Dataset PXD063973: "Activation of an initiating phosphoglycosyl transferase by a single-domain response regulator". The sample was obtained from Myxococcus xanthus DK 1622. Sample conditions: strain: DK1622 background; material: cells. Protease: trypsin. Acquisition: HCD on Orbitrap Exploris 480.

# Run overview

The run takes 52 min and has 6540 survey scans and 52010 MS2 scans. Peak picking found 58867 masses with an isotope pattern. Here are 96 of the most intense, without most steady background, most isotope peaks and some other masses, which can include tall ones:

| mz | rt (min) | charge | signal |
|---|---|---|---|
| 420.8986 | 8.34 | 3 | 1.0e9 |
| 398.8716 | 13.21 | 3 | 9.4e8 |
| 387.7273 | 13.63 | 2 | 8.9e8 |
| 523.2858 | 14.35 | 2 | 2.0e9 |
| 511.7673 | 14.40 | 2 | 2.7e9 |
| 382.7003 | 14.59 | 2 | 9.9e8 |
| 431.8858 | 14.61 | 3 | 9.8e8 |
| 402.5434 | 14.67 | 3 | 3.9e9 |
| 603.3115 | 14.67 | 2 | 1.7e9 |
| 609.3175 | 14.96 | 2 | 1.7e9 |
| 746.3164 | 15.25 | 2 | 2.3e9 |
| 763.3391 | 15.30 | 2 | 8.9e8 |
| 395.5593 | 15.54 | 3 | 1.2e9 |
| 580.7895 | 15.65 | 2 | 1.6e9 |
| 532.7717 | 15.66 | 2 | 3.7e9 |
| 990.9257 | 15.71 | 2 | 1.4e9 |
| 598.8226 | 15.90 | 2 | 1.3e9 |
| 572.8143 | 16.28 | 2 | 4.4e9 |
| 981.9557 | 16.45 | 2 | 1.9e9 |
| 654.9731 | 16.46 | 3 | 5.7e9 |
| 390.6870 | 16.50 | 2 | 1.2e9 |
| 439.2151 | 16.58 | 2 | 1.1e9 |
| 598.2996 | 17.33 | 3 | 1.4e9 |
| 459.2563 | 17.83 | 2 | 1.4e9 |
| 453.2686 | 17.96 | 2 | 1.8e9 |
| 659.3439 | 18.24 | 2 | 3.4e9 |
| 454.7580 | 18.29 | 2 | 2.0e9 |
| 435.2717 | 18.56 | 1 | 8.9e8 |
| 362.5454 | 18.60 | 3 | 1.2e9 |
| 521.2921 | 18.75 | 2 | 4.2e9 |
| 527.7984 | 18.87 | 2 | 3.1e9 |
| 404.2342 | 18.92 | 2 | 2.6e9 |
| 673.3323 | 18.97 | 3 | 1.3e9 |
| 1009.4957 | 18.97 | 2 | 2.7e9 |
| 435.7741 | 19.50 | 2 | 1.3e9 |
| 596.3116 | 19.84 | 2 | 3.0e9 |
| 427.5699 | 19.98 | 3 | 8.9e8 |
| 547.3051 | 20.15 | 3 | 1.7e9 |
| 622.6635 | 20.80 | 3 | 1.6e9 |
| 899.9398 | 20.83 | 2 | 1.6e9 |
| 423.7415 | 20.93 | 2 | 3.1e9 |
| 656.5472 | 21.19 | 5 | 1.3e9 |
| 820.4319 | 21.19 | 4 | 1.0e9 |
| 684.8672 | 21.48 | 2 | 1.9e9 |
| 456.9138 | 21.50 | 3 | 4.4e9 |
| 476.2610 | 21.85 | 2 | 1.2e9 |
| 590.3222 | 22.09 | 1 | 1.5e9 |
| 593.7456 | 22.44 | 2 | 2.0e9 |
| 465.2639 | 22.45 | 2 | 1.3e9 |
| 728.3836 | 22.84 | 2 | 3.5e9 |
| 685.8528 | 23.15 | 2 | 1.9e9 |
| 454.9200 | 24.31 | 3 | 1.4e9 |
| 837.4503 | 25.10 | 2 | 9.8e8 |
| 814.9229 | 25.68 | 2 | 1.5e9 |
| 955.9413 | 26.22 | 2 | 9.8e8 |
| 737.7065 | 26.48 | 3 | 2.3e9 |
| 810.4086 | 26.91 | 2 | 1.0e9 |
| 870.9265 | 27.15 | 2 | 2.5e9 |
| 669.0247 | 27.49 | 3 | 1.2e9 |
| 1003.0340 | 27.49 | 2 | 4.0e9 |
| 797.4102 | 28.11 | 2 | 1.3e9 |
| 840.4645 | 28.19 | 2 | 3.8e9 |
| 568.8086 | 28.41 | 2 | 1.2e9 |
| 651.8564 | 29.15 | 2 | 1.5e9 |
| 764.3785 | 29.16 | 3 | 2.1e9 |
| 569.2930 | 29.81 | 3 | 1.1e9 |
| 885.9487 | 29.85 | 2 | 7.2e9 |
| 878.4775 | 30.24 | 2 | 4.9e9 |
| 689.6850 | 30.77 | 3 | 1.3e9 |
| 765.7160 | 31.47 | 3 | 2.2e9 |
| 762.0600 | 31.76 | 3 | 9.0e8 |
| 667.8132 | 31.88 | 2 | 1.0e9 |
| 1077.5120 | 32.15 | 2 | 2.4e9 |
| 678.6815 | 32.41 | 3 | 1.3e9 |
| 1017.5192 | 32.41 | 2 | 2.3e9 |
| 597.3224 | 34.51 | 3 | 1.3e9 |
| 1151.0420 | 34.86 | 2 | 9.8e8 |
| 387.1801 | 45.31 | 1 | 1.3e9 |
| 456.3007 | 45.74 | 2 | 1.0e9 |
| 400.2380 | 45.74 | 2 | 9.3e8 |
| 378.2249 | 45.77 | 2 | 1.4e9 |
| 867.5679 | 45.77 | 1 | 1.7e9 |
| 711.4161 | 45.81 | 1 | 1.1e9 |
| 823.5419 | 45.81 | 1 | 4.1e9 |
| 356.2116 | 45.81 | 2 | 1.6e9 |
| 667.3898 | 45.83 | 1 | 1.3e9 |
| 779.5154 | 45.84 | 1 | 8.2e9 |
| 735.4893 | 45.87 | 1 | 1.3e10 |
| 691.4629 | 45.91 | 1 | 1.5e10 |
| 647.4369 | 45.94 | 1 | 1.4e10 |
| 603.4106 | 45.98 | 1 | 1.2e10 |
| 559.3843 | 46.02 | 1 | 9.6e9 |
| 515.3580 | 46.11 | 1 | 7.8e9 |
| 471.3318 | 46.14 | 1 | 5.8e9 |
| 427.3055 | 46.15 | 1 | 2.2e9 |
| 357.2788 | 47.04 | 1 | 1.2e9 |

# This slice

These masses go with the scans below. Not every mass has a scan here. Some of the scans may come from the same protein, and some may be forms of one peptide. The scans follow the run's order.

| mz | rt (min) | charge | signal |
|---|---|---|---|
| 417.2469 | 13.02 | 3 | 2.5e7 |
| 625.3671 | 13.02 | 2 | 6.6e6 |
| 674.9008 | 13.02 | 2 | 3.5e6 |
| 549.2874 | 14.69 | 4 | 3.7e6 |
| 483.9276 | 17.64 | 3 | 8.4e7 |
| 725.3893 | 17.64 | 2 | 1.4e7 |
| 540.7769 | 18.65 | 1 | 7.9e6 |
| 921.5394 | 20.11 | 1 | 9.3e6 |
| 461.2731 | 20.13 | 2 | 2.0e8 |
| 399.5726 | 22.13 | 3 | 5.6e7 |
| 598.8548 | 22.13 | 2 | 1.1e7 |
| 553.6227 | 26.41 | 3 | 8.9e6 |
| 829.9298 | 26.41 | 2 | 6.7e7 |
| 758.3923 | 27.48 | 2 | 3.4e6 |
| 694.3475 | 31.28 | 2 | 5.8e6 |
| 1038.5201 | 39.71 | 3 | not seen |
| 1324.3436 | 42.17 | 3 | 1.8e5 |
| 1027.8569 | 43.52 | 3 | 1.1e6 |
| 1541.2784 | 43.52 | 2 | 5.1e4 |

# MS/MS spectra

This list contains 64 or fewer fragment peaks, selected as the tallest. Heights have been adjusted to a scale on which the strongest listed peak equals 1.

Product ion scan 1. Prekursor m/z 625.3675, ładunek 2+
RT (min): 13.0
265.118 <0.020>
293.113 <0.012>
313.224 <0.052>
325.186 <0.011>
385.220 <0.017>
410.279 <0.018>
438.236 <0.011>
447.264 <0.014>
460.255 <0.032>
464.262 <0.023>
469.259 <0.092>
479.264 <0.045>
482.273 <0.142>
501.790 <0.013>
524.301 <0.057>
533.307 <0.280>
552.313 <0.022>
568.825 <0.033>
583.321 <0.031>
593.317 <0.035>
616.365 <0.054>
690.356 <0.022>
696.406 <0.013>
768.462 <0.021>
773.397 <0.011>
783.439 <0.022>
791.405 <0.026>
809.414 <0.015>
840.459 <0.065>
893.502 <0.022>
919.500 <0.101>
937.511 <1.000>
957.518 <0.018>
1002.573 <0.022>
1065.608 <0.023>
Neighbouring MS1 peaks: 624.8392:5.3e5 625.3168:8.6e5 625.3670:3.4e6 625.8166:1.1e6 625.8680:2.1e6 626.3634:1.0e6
Candidate peptides: {"LAKPGSITPHTK": "99%"}
From: Elongation factor Tu 1 (tuf1, Q1D7V1) (or a close relative)
Peaks accounted for: y3 at 385.22, y4 at 482.27, y5 at 583.32, y6 at 696.41, y7 at 783.44, y8 at 840.46, y9 at 937.51, y9^2 at 469.26, y10 at 1065.61, y10^2 at 533.31, y11^2 at 568.83, b3 at 313.22, b4 at 410.28, b8 at 768.46, b10 at 1002.57, b10^2 at 501.79, b11^2 at 552.31, y4-H2O at 464.26, y9-H2O at 919.50, y9-H2O^2 at 460.26, y10-H2O^2 at 524.30, precursor-H2O^2 at 616.37

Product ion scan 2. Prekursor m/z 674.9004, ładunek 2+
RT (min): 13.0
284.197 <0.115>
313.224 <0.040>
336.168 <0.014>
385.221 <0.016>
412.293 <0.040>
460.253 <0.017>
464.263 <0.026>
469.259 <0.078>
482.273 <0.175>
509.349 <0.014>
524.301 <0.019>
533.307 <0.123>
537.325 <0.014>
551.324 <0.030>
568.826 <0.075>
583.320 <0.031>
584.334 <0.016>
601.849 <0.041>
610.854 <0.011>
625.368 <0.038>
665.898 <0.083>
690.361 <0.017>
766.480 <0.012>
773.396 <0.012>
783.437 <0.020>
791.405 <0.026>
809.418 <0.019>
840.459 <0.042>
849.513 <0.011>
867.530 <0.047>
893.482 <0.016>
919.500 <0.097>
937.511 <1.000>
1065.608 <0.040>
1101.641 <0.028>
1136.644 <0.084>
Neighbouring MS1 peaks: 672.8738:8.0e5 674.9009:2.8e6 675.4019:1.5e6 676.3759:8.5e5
Against scan 1, this peptide measures about 99.07 Da heavier. The two peak together, so the shorter may have broken off the longer in the ion source. Shared peaks include that scan's y5, y7, y8, y9, y9^2, y10, y10^2 and y11^2. Shifted by that mass, divided by the ion's charge: scan 1's b3 to 412.29 (b4 here), b4 to 509.35 (b5 here), b8 to 867.53 (b9 here), b10 to 1101.64 (b11 here), b10^2 to 551.32 (b11^2 here).
Candidate peptides: {"VLAKPGSITPHTK": "99%"}
From: Elongation factor Tu 1 (tuf1, Q1D7V1) (or a close relative)
Peaks accounted for: y3 at 385.22, y4 at 482.27, y5 at 583.32, y7 at 783.44, y8 at 840.46, y9 at 937.51, y9^2 at 469.26, y10 at 1065.61, y10^2 at 533.31, y11 at 1136.64, y11^2 at 568.83, y12^2 at 625.37, b3 at 284.20, b4 at 412.29, b5 at 509.35, b8 at 766.48, b9 at 867.53, b11 at 1101.64, b11^2 at 551.32, b12^2 at 601.85, y4-H2O at 464.26, y9-H2O at 919.50, y9-H2O^2 at 460.25, y10-H2O^2 at 524.30, b9-H2O at 849.51, precursor-H2O^2 at 665.90, internal-LAK at 313.22, internal-TPH at 336.17

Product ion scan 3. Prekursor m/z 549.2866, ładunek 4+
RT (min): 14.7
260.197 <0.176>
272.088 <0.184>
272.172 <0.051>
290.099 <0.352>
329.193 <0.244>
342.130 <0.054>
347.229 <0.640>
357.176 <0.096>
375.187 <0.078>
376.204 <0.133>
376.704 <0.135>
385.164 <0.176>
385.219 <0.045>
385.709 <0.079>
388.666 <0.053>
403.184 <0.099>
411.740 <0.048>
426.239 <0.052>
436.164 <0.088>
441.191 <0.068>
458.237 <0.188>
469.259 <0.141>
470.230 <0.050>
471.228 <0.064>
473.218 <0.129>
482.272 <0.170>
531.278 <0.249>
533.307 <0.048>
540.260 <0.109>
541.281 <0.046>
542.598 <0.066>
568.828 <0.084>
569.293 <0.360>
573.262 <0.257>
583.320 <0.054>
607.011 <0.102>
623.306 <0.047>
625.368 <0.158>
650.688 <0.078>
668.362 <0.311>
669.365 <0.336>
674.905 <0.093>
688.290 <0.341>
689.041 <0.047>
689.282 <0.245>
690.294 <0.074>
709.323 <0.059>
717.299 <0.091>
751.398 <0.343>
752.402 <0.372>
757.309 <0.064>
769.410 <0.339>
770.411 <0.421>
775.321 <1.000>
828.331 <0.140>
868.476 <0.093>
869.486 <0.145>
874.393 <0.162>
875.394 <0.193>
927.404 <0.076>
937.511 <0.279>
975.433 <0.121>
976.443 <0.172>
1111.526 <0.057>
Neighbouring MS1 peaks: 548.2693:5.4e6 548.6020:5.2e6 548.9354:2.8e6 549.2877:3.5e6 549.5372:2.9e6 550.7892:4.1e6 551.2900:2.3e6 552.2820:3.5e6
Relative to scan 2, the neutral mass is about 845.33 Da heavier. The peaks in common include scan 2's y3, y4, y5, y9, y9^2, y10^2, y11^2 and y12^2.
Candidate peptides: {"EDMERGQVLAKPGSITPHTK": "99%"}
From: Elongation factor Tu 1 (tuf1, Q1D7V1) (or a close relative)
Peaks accounted for: y3 at 385.22, y4 at 482.27, y5 at 583.32, y9 at 937.51, y9^2 at 469.26, y10^2 at 533.31, y11^2 at 568.83, y12^2 at 625.37, y13^2 at 674.91, y17^3 at 607.01, y18^3 at 650.69, y19^3 at 689.04, b7-H2O at 828.33, b8-H2O at 927.40, b10-H2O at 1111.53
Probable co-eluting peptide: KPEDVVTVSDDEGPR (3+, m/z 548.27): y2 at 272.17, y3 at 329.19, y4 at 458.24, b5 at 569.29, y5 at 573.26, b6 at 668.36, y6 at 688.29, b7 at 769.41, y7 at 775.32, b8 at 868.48, y8 at 874.39, y9 at 975.43

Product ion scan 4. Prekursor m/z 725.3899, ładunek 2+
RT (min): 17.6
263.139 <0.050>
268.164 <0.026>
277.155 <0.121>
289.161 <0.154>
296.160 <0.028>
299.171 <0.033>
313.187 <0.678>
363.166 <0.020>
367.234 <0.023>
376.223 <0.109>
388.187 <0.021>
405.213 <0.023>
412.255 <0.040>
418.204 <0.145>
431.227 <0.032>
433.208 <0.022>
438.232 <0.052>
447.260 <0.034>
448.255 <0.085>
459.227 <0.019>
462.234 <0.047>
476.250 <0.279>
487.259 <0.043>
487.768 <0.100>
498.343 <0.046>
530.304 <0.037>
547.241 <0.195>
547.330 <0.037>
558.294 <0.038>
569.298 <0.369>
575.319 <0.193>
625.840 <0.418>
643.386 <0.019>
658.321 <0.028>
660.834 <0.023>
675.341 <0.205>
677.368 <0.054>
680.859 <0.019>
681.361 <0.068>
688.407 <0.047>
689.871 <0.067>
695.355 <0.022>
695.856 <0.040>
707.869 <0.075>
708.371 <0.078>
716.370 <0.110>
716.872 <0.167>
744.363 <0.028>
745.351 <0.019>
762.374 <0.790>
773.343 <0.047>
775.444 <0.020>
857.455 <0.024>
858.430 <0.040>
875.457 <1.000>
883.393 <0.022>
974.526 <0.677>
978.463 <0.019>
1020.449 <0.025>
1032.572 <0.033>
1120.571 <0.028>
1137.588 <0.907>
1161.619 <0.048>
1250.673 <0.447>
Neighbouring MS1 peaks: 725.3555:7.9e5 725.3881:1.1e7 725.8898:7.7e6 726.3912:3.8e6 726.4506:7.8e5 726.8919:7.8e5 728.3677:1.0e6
Candidate peptides: {"AQIYVLSKEEGGR": "99%"}
From: Elongation factor Tu 1 (tuf1, Q1D7V1) (or a close relative)
Peaks accounted for: y3 at 289.16, y4 at 418.20, y5 at 547.24, y6 at 675.34, y7 at 762.37, y8 at 875.46, y8^2 at 438.23, y9 at 974.53, y9^2 at 487.77, y10 at 1137.59, y10^2 at 569.30, y11 at 1250.67, y11^2 at 625.84, y12^2 at 689.87, b3 at 313.19, b4 at 476.25, b5 at 575.32, b6 at 688.41, b9 at 1032.57, b10 at 1161.62, y6-NH3 at 658.32, y7-H2O at 744.36, y7-NH3 at 745.35, y8-H2O at 857.46, y8-NH3 at 858.43, y10-NH3 at 1120.57, y12-H2O^2 at 680.86, y12-NH3^2 at 681.36, b3-NH3 at 296.16, b4-NH3 at 459.23, b5-NH3 at 558.29, a4 at 448.26, precursor-NH3^2 at 716.87, internal-YV at 263.14, internal-IY at 277.16, internal-IYV at 376.22, internal-QIY at 405.21

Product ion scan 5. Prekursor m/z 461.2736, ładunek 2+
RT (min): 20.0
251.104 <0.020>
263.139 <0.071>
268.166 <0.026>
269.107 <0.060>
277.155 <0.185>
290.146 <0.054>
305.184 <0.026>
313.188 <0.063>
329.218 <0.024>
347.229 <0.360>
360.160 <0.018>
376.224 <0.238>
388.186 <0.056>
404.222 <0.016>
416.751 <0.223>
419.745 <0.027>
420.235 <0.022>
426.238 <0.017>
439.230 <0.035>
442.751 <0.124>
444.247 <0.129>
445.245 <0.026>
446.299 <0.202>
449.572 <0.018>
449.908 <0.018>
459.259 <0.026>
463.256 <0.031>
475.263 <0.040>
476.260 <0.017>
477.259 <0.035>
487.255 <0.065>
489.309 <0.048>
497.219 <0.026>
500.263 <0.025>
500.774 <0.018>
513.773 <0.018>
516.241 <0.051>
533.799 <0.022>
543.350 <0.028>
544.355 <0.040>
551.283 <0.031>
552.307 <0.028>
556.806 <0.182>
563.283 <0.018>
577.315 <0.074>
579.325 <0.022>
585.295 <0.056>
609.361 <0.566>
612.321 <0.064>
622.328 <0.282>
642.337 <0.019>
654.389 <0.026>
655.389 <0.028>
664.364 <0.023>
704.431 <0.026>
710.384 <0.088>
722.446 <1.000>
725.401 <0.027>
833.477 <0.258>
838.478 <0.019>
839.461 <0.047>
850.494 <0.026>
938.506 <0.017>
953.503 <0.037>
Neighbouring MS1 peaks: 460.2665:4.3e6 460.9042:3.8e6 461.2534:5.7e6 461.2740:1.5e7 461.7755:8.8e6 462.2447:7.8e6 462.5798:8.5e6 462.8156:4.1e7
Compared with scan 4, this peptide measures about 528.23 Da lighter. Recurring here: scan 4's b3. Shifted by that mass, divided by the ion's charge: that scan's y8 to 347.23 (y3 here), y9 to 446.30 (y4 here), y10 to 609.36 (y5 here), y10^2 to 305.18 (y5^2 here), y11 to 722.45 (y6 here).
Candidate peptides: {"AQIYVLSK": "99%"}
From: Elongation factor Tu 1 (tuf1, Q1D7V1) (or a close relative)
Peaks accounted for: y3 at 347.23, y4 at 446.30, y5 at 609.36, y5^2 at 305.18, y6 at 722.45, b3 at 313.19, y3-H2O at 329.22, y6-H2O at 704.43, y7-NH3 at 833.48, y7-H2O^2 at 416.75, internal-YV at 263.14, internal-IY at 277.16, internal-IYV at 376.22, internal-YVLS at 463.26, internal-IYVL at 489.31

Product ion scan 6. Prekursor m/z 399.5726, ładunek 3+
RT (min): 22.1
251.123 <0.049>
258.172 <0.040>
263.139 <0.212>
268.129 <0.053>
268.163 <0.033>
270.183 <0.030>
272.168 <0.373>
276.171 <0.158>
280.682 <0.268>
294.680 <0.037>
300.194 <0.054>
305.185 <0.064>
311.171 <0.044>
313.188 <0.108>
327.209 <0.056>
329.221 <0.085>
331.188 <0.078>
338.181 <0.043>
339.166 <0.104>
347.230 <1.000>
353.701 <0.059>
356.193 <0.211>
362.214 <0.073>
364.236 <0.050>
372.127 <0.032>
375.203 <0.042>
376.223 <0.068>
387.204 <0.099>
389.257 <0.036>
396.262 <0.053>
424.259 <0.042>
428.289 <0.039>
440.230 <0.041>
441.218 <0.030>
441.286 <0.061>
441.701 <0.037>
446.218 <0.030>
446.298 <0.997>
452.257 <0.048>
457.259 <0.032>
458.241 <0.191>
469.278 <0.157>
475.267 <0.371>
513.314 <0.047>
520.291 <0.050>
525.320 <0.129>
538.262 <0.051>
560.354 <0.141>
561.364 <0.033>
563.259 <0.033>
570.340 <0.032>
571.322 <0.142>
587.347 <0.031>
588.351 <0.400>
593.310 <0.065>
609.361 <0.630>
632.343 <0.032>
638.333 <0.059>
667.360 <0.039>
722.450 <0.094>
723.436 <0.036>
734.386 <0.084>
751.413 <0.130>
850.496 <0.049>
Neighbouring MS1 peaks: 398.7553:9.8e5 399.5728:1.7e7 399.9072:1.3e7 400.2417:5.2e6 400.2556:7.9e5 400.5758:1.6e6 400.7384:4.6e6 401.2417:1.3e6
Compared with scan 5, this peptide measures about 275.16 Da heavier. The peaks in common include scan 5's y3, y4, y5, y5^2 and y6. Shifted by that mass: that scan's b3 to 588.35 (b5 here).
Candidate peptides: {"FKAQIYVLSK": "99%"}
From: Elongation factor Tu 1 (tuf1, Q1D7V1) (or a close relative)
Peaks accounted for: y3 at 347.23, y4 at 446.30, y5 at 609.36, y5^2 at 305.19, y6 at 722.45, y9^2 at 525.32, b2 at 276.17, b4 at 475.27, b5 at 588.35, b5^2 at 294.68, b6 at 751.41, y3-H2O at 329.22, y4-H2O at 428.29, b4-H2O at 457.26, b4-NH3 at 458.24, b5-H2O at 570.34, b5-NH3 at 571.32, b6-NH3 at 734.39, a5 at 560.35, internal-YV at 263.14, internal-VLS at 300.19, internal-AQI at 313.19, internal-IYV at 376.22, internal-KAQI at 441.29

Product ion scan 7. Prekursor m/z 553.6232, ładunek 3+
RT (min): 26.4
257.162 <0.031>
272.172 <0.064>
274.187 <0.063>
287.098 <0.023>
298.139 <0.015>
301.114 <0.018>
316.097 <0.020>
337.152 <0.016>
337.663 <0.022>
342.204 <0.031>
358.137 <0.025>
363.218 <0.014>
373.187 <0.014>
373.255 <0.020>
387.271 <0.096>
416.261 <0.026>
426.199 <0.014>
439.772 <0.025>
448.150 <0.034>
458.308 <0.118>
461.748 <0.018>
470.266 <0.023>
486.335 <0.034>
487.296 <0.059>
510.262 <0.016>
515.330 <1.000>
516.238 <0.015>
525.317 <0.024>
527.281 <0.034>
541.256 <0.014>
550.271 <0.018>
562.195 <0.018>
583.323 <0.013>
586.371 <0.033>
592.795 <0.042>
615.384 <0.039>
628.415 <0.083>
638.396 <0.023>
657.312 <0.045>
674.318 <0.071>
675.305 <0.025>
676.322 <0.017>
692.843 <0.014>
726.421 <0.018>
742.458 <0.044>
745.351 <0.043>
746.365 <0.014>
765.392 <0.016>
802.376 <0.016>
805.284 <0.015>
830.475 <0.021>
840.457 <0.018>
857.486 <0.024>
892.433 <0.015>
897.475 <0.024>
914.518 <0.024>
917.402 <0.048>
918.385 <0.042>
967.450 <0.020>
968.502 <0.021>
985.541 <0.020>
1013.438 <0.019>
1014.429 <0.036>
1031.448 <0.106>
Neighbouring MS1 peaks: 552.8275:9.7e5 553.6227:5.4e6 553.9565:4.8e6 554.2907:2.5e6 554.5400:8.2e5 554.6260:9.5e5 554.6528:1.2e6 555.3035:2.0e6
Candidate peptides: {"LLDQGM[Oxidation]AGDNIGALVR": "99%"}
From: Elongation factor Tu 1 (tuf1, Q1D7V1) (or a close relative)
Peaks accounted for: y2 at 274.19, y3 at 387.27, y4 at 458.31, y5 at 515.33, y6 at 628.42, y7 at 742.46, y8 at 857.49, y10 at 985.54, b3 at 342.20, b4 at 470.27, b5 at 527.28, b6 at 674.32, b7 at 745.35, b8 at 802.38, b9 at 917.40, b10 at 1031.45, y2-NH3 at 257.16, y7-NH3^2 at 363.22, y8-NH3 at 840.46, y9-NH3 at 897.48, b5-NH3 at 510.26, b10-CH4SO at 967.45, b10-H2O at 1013.44, b10-NH3 at 1014.43, internal-GDN at 287.10, internal-DQG at 301.11, internal-AGDN at 358.14, internal-DQGM[Oxidation] at 448.15

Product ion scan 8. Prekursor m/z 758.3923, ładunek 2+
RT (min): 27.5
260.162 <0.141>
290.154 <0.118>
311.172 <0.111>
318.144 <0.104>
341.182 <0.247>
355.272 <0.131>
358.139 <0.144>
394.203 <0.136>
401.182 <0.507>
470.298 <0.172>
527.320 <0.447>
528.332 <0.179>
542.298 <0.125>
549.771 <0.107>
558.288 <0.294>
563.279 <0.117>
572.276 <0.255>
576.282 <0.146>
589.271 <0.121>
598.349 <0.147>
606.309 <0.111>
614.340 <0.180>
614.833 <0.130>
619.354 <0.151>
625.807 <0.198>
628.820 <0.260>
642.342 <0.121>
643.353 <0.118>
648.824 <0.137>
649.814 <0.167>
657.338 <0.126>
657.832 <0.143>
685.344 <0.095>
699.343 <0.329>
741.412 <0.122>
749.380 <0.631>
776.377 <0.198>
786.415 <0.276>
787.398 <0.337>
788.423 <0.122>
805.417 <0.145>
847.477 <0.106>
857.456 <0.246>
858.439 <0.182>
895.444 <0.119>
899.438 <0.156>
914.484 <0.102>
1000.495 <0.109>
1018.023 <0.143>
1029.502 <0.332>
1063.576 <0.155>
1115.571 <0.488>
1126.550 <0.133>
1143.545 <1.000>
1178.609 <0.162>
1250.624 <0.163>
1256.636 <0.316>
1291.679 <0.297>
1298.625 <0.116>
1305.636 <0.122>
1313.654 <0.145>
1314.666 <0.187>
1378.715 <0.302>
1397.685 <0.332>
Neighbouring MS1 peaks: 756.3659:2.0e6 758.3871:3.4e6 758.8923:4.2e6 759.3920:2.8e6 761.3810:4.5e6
Candidate peptides: {"KLLDQGMAGDNIGAL": "99%"}
From: Elongation factor Tu 1 (tuf1, Q1D7V1) (or a close relative)
Peaks accounted for: y3 at 260.16, b3 at 355.27, b4 at 470.30, b5 at 598.35, b7 at 786.42, b8 at 857.46, b9 at 914.48, b10 at 1029.50, b11 at 1143.55, b11^2 at 572.28, b12 at 1256.64, b12^2 at 628.82, b13 at 1313.65, b13^2 at 657.34, b11-H2O^2 at 563.28, b13-NH3^2 at 648.82, precursor-H2O^2 at 749.38, internal-AGDN at 358.14, b13 isotope at 1314.67

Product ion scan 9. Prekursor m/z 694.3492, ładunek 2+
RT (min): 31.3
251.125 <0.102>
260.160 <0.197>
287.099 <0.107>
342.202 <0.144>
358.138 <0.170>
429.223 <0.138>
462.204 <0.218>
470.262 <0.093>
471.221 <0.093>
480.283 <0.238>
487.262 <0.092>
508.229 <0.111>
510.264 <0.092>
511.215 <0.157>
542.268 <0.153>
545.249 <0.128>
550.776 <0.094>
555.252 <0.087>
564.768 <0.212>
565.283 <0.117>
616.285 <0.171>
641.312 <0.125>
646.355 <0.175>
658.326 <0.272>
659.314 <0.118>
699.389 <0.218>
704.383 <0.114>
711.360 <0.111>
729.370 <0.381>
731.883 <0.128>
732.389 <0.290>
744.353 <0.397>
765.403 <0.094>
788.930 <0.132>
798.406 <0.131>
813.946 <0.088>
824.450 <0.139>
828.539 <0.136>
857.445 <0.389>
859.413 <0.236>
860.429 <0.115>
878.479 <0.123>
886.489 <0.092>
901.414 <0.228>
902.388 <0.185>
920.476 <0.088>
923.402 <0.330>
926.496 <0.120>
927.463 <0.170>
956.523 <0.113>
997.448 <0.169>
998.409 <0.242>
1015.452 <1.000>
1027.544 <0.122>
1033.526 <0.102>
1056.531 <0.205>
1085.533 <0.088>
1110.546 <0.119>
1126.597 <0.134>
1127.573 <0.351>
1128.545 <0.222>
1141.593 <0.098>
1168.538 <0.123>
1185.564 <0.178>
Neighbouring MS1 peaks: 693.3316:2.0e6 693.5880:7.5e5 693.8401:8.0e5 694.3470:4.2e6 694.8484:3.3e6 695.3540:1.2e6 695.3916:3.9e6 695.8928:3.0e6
Against scan 8, this peptide measures about 128.09 Da lighter. Shared peaks include scan 8's y3. Shifted by that mass: scan 8's b4 to 342.20 (b3 here), b5 to 470.26 (b4 here), b7 to 658.33 (b6 here), b8 to 729.37 (b7 here), b10 to 901.41 (b9 here).
Candidate peptides: {"LLDQGMAGDNIGAL": "99%"}
From: Elongation factor Tu 1 (tuf1, Q1D7V1) (or a close relative)
Peaks accounted for: y3 at 260.16, b3 at 342.20, b4 at 470.26, b6 at 658.33, b7 at 729.37, b9 at 901.41, b10 at 1015.45, b11 at 1128.55, b12 at 1185.56, b5-NH3 at 510.26, b7-H2O at 711.36, b10-H2O at 997.45, b10-NH3 at 998.41, b11-H2O at 1110.55, b12-NH3 at 1168.54, internal-GDN at 287.10, internal-AGDN at 358.14

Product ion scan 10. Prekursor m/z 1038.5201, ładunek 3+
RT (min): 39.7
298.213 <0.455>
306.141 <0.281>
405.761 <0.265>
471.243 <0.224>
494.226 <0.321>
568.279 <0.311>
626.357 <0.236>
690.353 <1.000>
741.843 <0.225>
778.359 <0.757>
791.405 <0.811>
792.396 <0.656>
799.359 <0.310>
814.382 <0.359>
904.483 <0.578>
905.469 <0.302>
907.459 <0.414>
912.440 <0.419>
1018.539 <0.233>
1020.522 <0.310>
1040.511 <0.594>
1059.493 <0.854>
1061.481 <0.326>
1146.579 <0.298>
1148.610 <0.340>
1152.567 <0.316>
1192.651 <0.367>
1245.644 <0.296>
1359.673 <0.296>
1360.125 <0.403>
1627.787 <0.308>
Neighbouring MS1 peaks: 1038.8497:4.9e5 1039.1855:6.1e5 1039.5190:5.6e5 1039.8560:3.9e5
Candidate peptides: {"LPENVEMVM[Oxidation]PGDNIAIEVELITPVAM[Oxidation]EK": "55%", "LPENVEM[Oxidation]VMPGDNIAIEVELITPVAM[Oxidation]EK": "5%"}
Localization is not certain.
From: Elongation factor Tu 1 (tuf1, Q1D7V1) (or a close relative), if the peptide is right
Fragments explained for the first candidate: y4 at 494.23, y6 at 690.35, y7 at 791.41, y8 at 904.48, b8 at 912.44, b9 at 1059.49, y6-CH4SO at 626.36, internal-IAI at 298.21

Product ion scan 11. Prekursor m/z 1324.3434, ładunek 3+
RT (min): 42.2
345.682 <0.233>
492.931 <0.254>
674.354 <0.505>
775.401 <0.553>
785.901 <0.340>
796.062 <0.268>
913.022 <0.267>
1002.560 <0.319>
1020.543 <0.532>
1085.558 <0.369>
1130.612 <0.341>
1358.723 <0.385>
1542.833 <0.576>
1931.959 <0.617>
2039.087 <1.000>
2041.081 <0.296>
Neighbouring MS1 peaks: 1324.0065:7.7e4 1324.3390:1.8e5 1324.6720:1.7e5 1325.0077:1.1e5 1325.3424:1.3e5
Candidate peptides: {"TTDVTGSVKLPENVEMVMPGDNIAIEVELITPVAMEK isolated at M+1": "90%"}
From: Elongation factor Tu 1 (tuf1, Q1D7V1) (or a close relative)
Peaks accounted for: y6 at 674.35, y7 at 775.40, y10 at 1130.61, y12 at 1358.72, y14 at 1542.83, y19 at 2039.09, y20^2 at 1085.56, b15^2 at 785.90, b18 at 1931.96

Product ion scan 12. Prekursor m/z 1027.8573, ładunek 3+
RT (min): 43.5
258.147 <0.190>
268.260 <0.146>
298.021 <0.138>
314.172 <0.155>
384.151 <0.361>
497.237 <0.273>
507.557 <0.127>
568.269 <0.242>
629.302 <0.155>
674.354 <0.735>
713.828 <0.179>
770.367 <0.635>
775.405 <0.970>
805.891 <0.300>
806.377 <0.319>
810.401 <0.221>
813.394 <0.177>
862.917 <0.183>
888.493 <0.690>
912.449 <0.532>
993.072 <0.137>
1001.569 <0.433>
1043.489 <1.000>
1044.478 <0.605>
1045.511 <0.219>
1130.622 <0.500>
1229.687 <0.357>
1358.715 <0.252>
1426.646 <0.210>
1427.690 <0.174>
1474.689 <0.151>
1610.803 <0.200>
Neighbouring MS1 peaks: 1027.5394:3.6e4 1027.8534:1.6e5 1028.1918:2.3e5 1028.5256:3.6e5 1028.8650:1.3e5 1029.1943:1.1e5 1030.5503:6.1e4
Candidate peptides: {"LPENVEMVMPGDNIAIEVELITPVAMEK": "90%"}
From: Elongation factor Tu 1 (tuf1, Q1D7V1) (or a close relative)
Peaks accounted for: y6 at 674.35, y7 at 775.41, y8 at 888.49, y9 at 1001.57, y10 at 1130.62, y11 at 1229.69, y12 at 1358.72, b7 at 813.39, b8 at 912.45, b9 at 1043.49, b13 at 1426.65, y2-H2O at 258.15, y26-NH3^2 at 1427.69, internal-AIE at 314.17, internal-PGDN at 384.15, internal-PGDNI at 497.24

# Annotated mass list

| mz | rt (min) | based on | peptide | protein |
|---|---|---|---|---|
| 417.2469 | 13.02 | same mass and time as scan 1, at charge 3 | LAKPGSITPHTK | tuf1 (or a close relative) |
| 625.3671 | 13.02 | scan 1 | LAKPGSITPHTK | tuf1 (or a close relative) |
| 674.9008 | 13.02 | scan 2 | VLAKPGSITPHTK | tuf1 (or a close relative) |
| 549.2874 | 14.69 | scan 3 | EDMERGQVLAKPGSITPHTK | tuf1 (or a close relative) |
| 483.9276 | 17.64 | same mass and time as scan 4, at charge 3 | AQIYVLSKEEGGR | tuf1 (or a close relative) |
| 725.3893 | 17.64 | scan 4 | AQIYVLSKEEGGR | tuf1 (or a close relative) |
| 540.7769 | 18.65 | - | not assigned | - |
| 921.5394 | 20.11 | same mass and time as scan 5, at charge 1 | AQIYVLSK | tuf1 (or a close relative) |
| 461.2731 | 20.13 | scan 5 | AQIYVLSK | tuf1 (or a close relative) |
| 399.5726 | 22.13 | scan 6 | FKAQIYVLSK | tuf1 (or a close relative) |
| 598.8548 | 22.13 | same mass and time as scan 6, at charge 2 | FKAQIYVLSK | tuf1 (or a close relative) |
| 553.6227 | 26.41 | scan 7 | LLDQGM[Oxidation]AGDNIGALVR | tuf1 (or a close relative) |
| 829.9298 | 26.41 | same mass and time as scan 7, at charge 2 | LLDQGM[Oxidation]AGDNIGALVR | tuf1 (or a close relative) |
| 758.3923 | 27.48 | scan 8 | KLLDQGMAGDNIGAL | tuf1 (or a close relative) |
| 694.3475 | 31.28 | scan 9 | LLDQGMAGDNIGAL | tuf1 (or a close relative) |
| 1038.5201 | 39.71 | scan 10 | LPENVEMVM[Oxidation]PGDNIAIEVELITPVAM[Oxidation]EK (uncertain) | tuf1 (or a close relative), if the peptide is right |
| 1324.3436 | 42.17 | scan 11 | TTDVTGSVKLPENVEMVMPGDNIAIEVELITPVAMEK isolated at M+1 | tuf1 (or a close relative) |
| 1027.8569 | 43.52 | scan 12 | LPENVEMVMPGDNIAIEVELITPVAMEK | tuf1 (or a close relative) |
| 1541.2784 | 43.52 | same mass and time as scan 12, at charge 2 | LPENVEMVMPGDNIAIEVELITPVAMEK | tuf1 (or a close relative) |

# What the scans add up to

- Scans 1, 2, 3, 4, 5, 6, 7, 8, 9, 11 and 12: 11 peptides of Elongation factor Tu 1 (tuf1, Q1D7V1). These scans cover residues 266-282, 287-321 and 337-373 of its 396 residues. Each could also come from a close relative. Scan 10 may belong here too.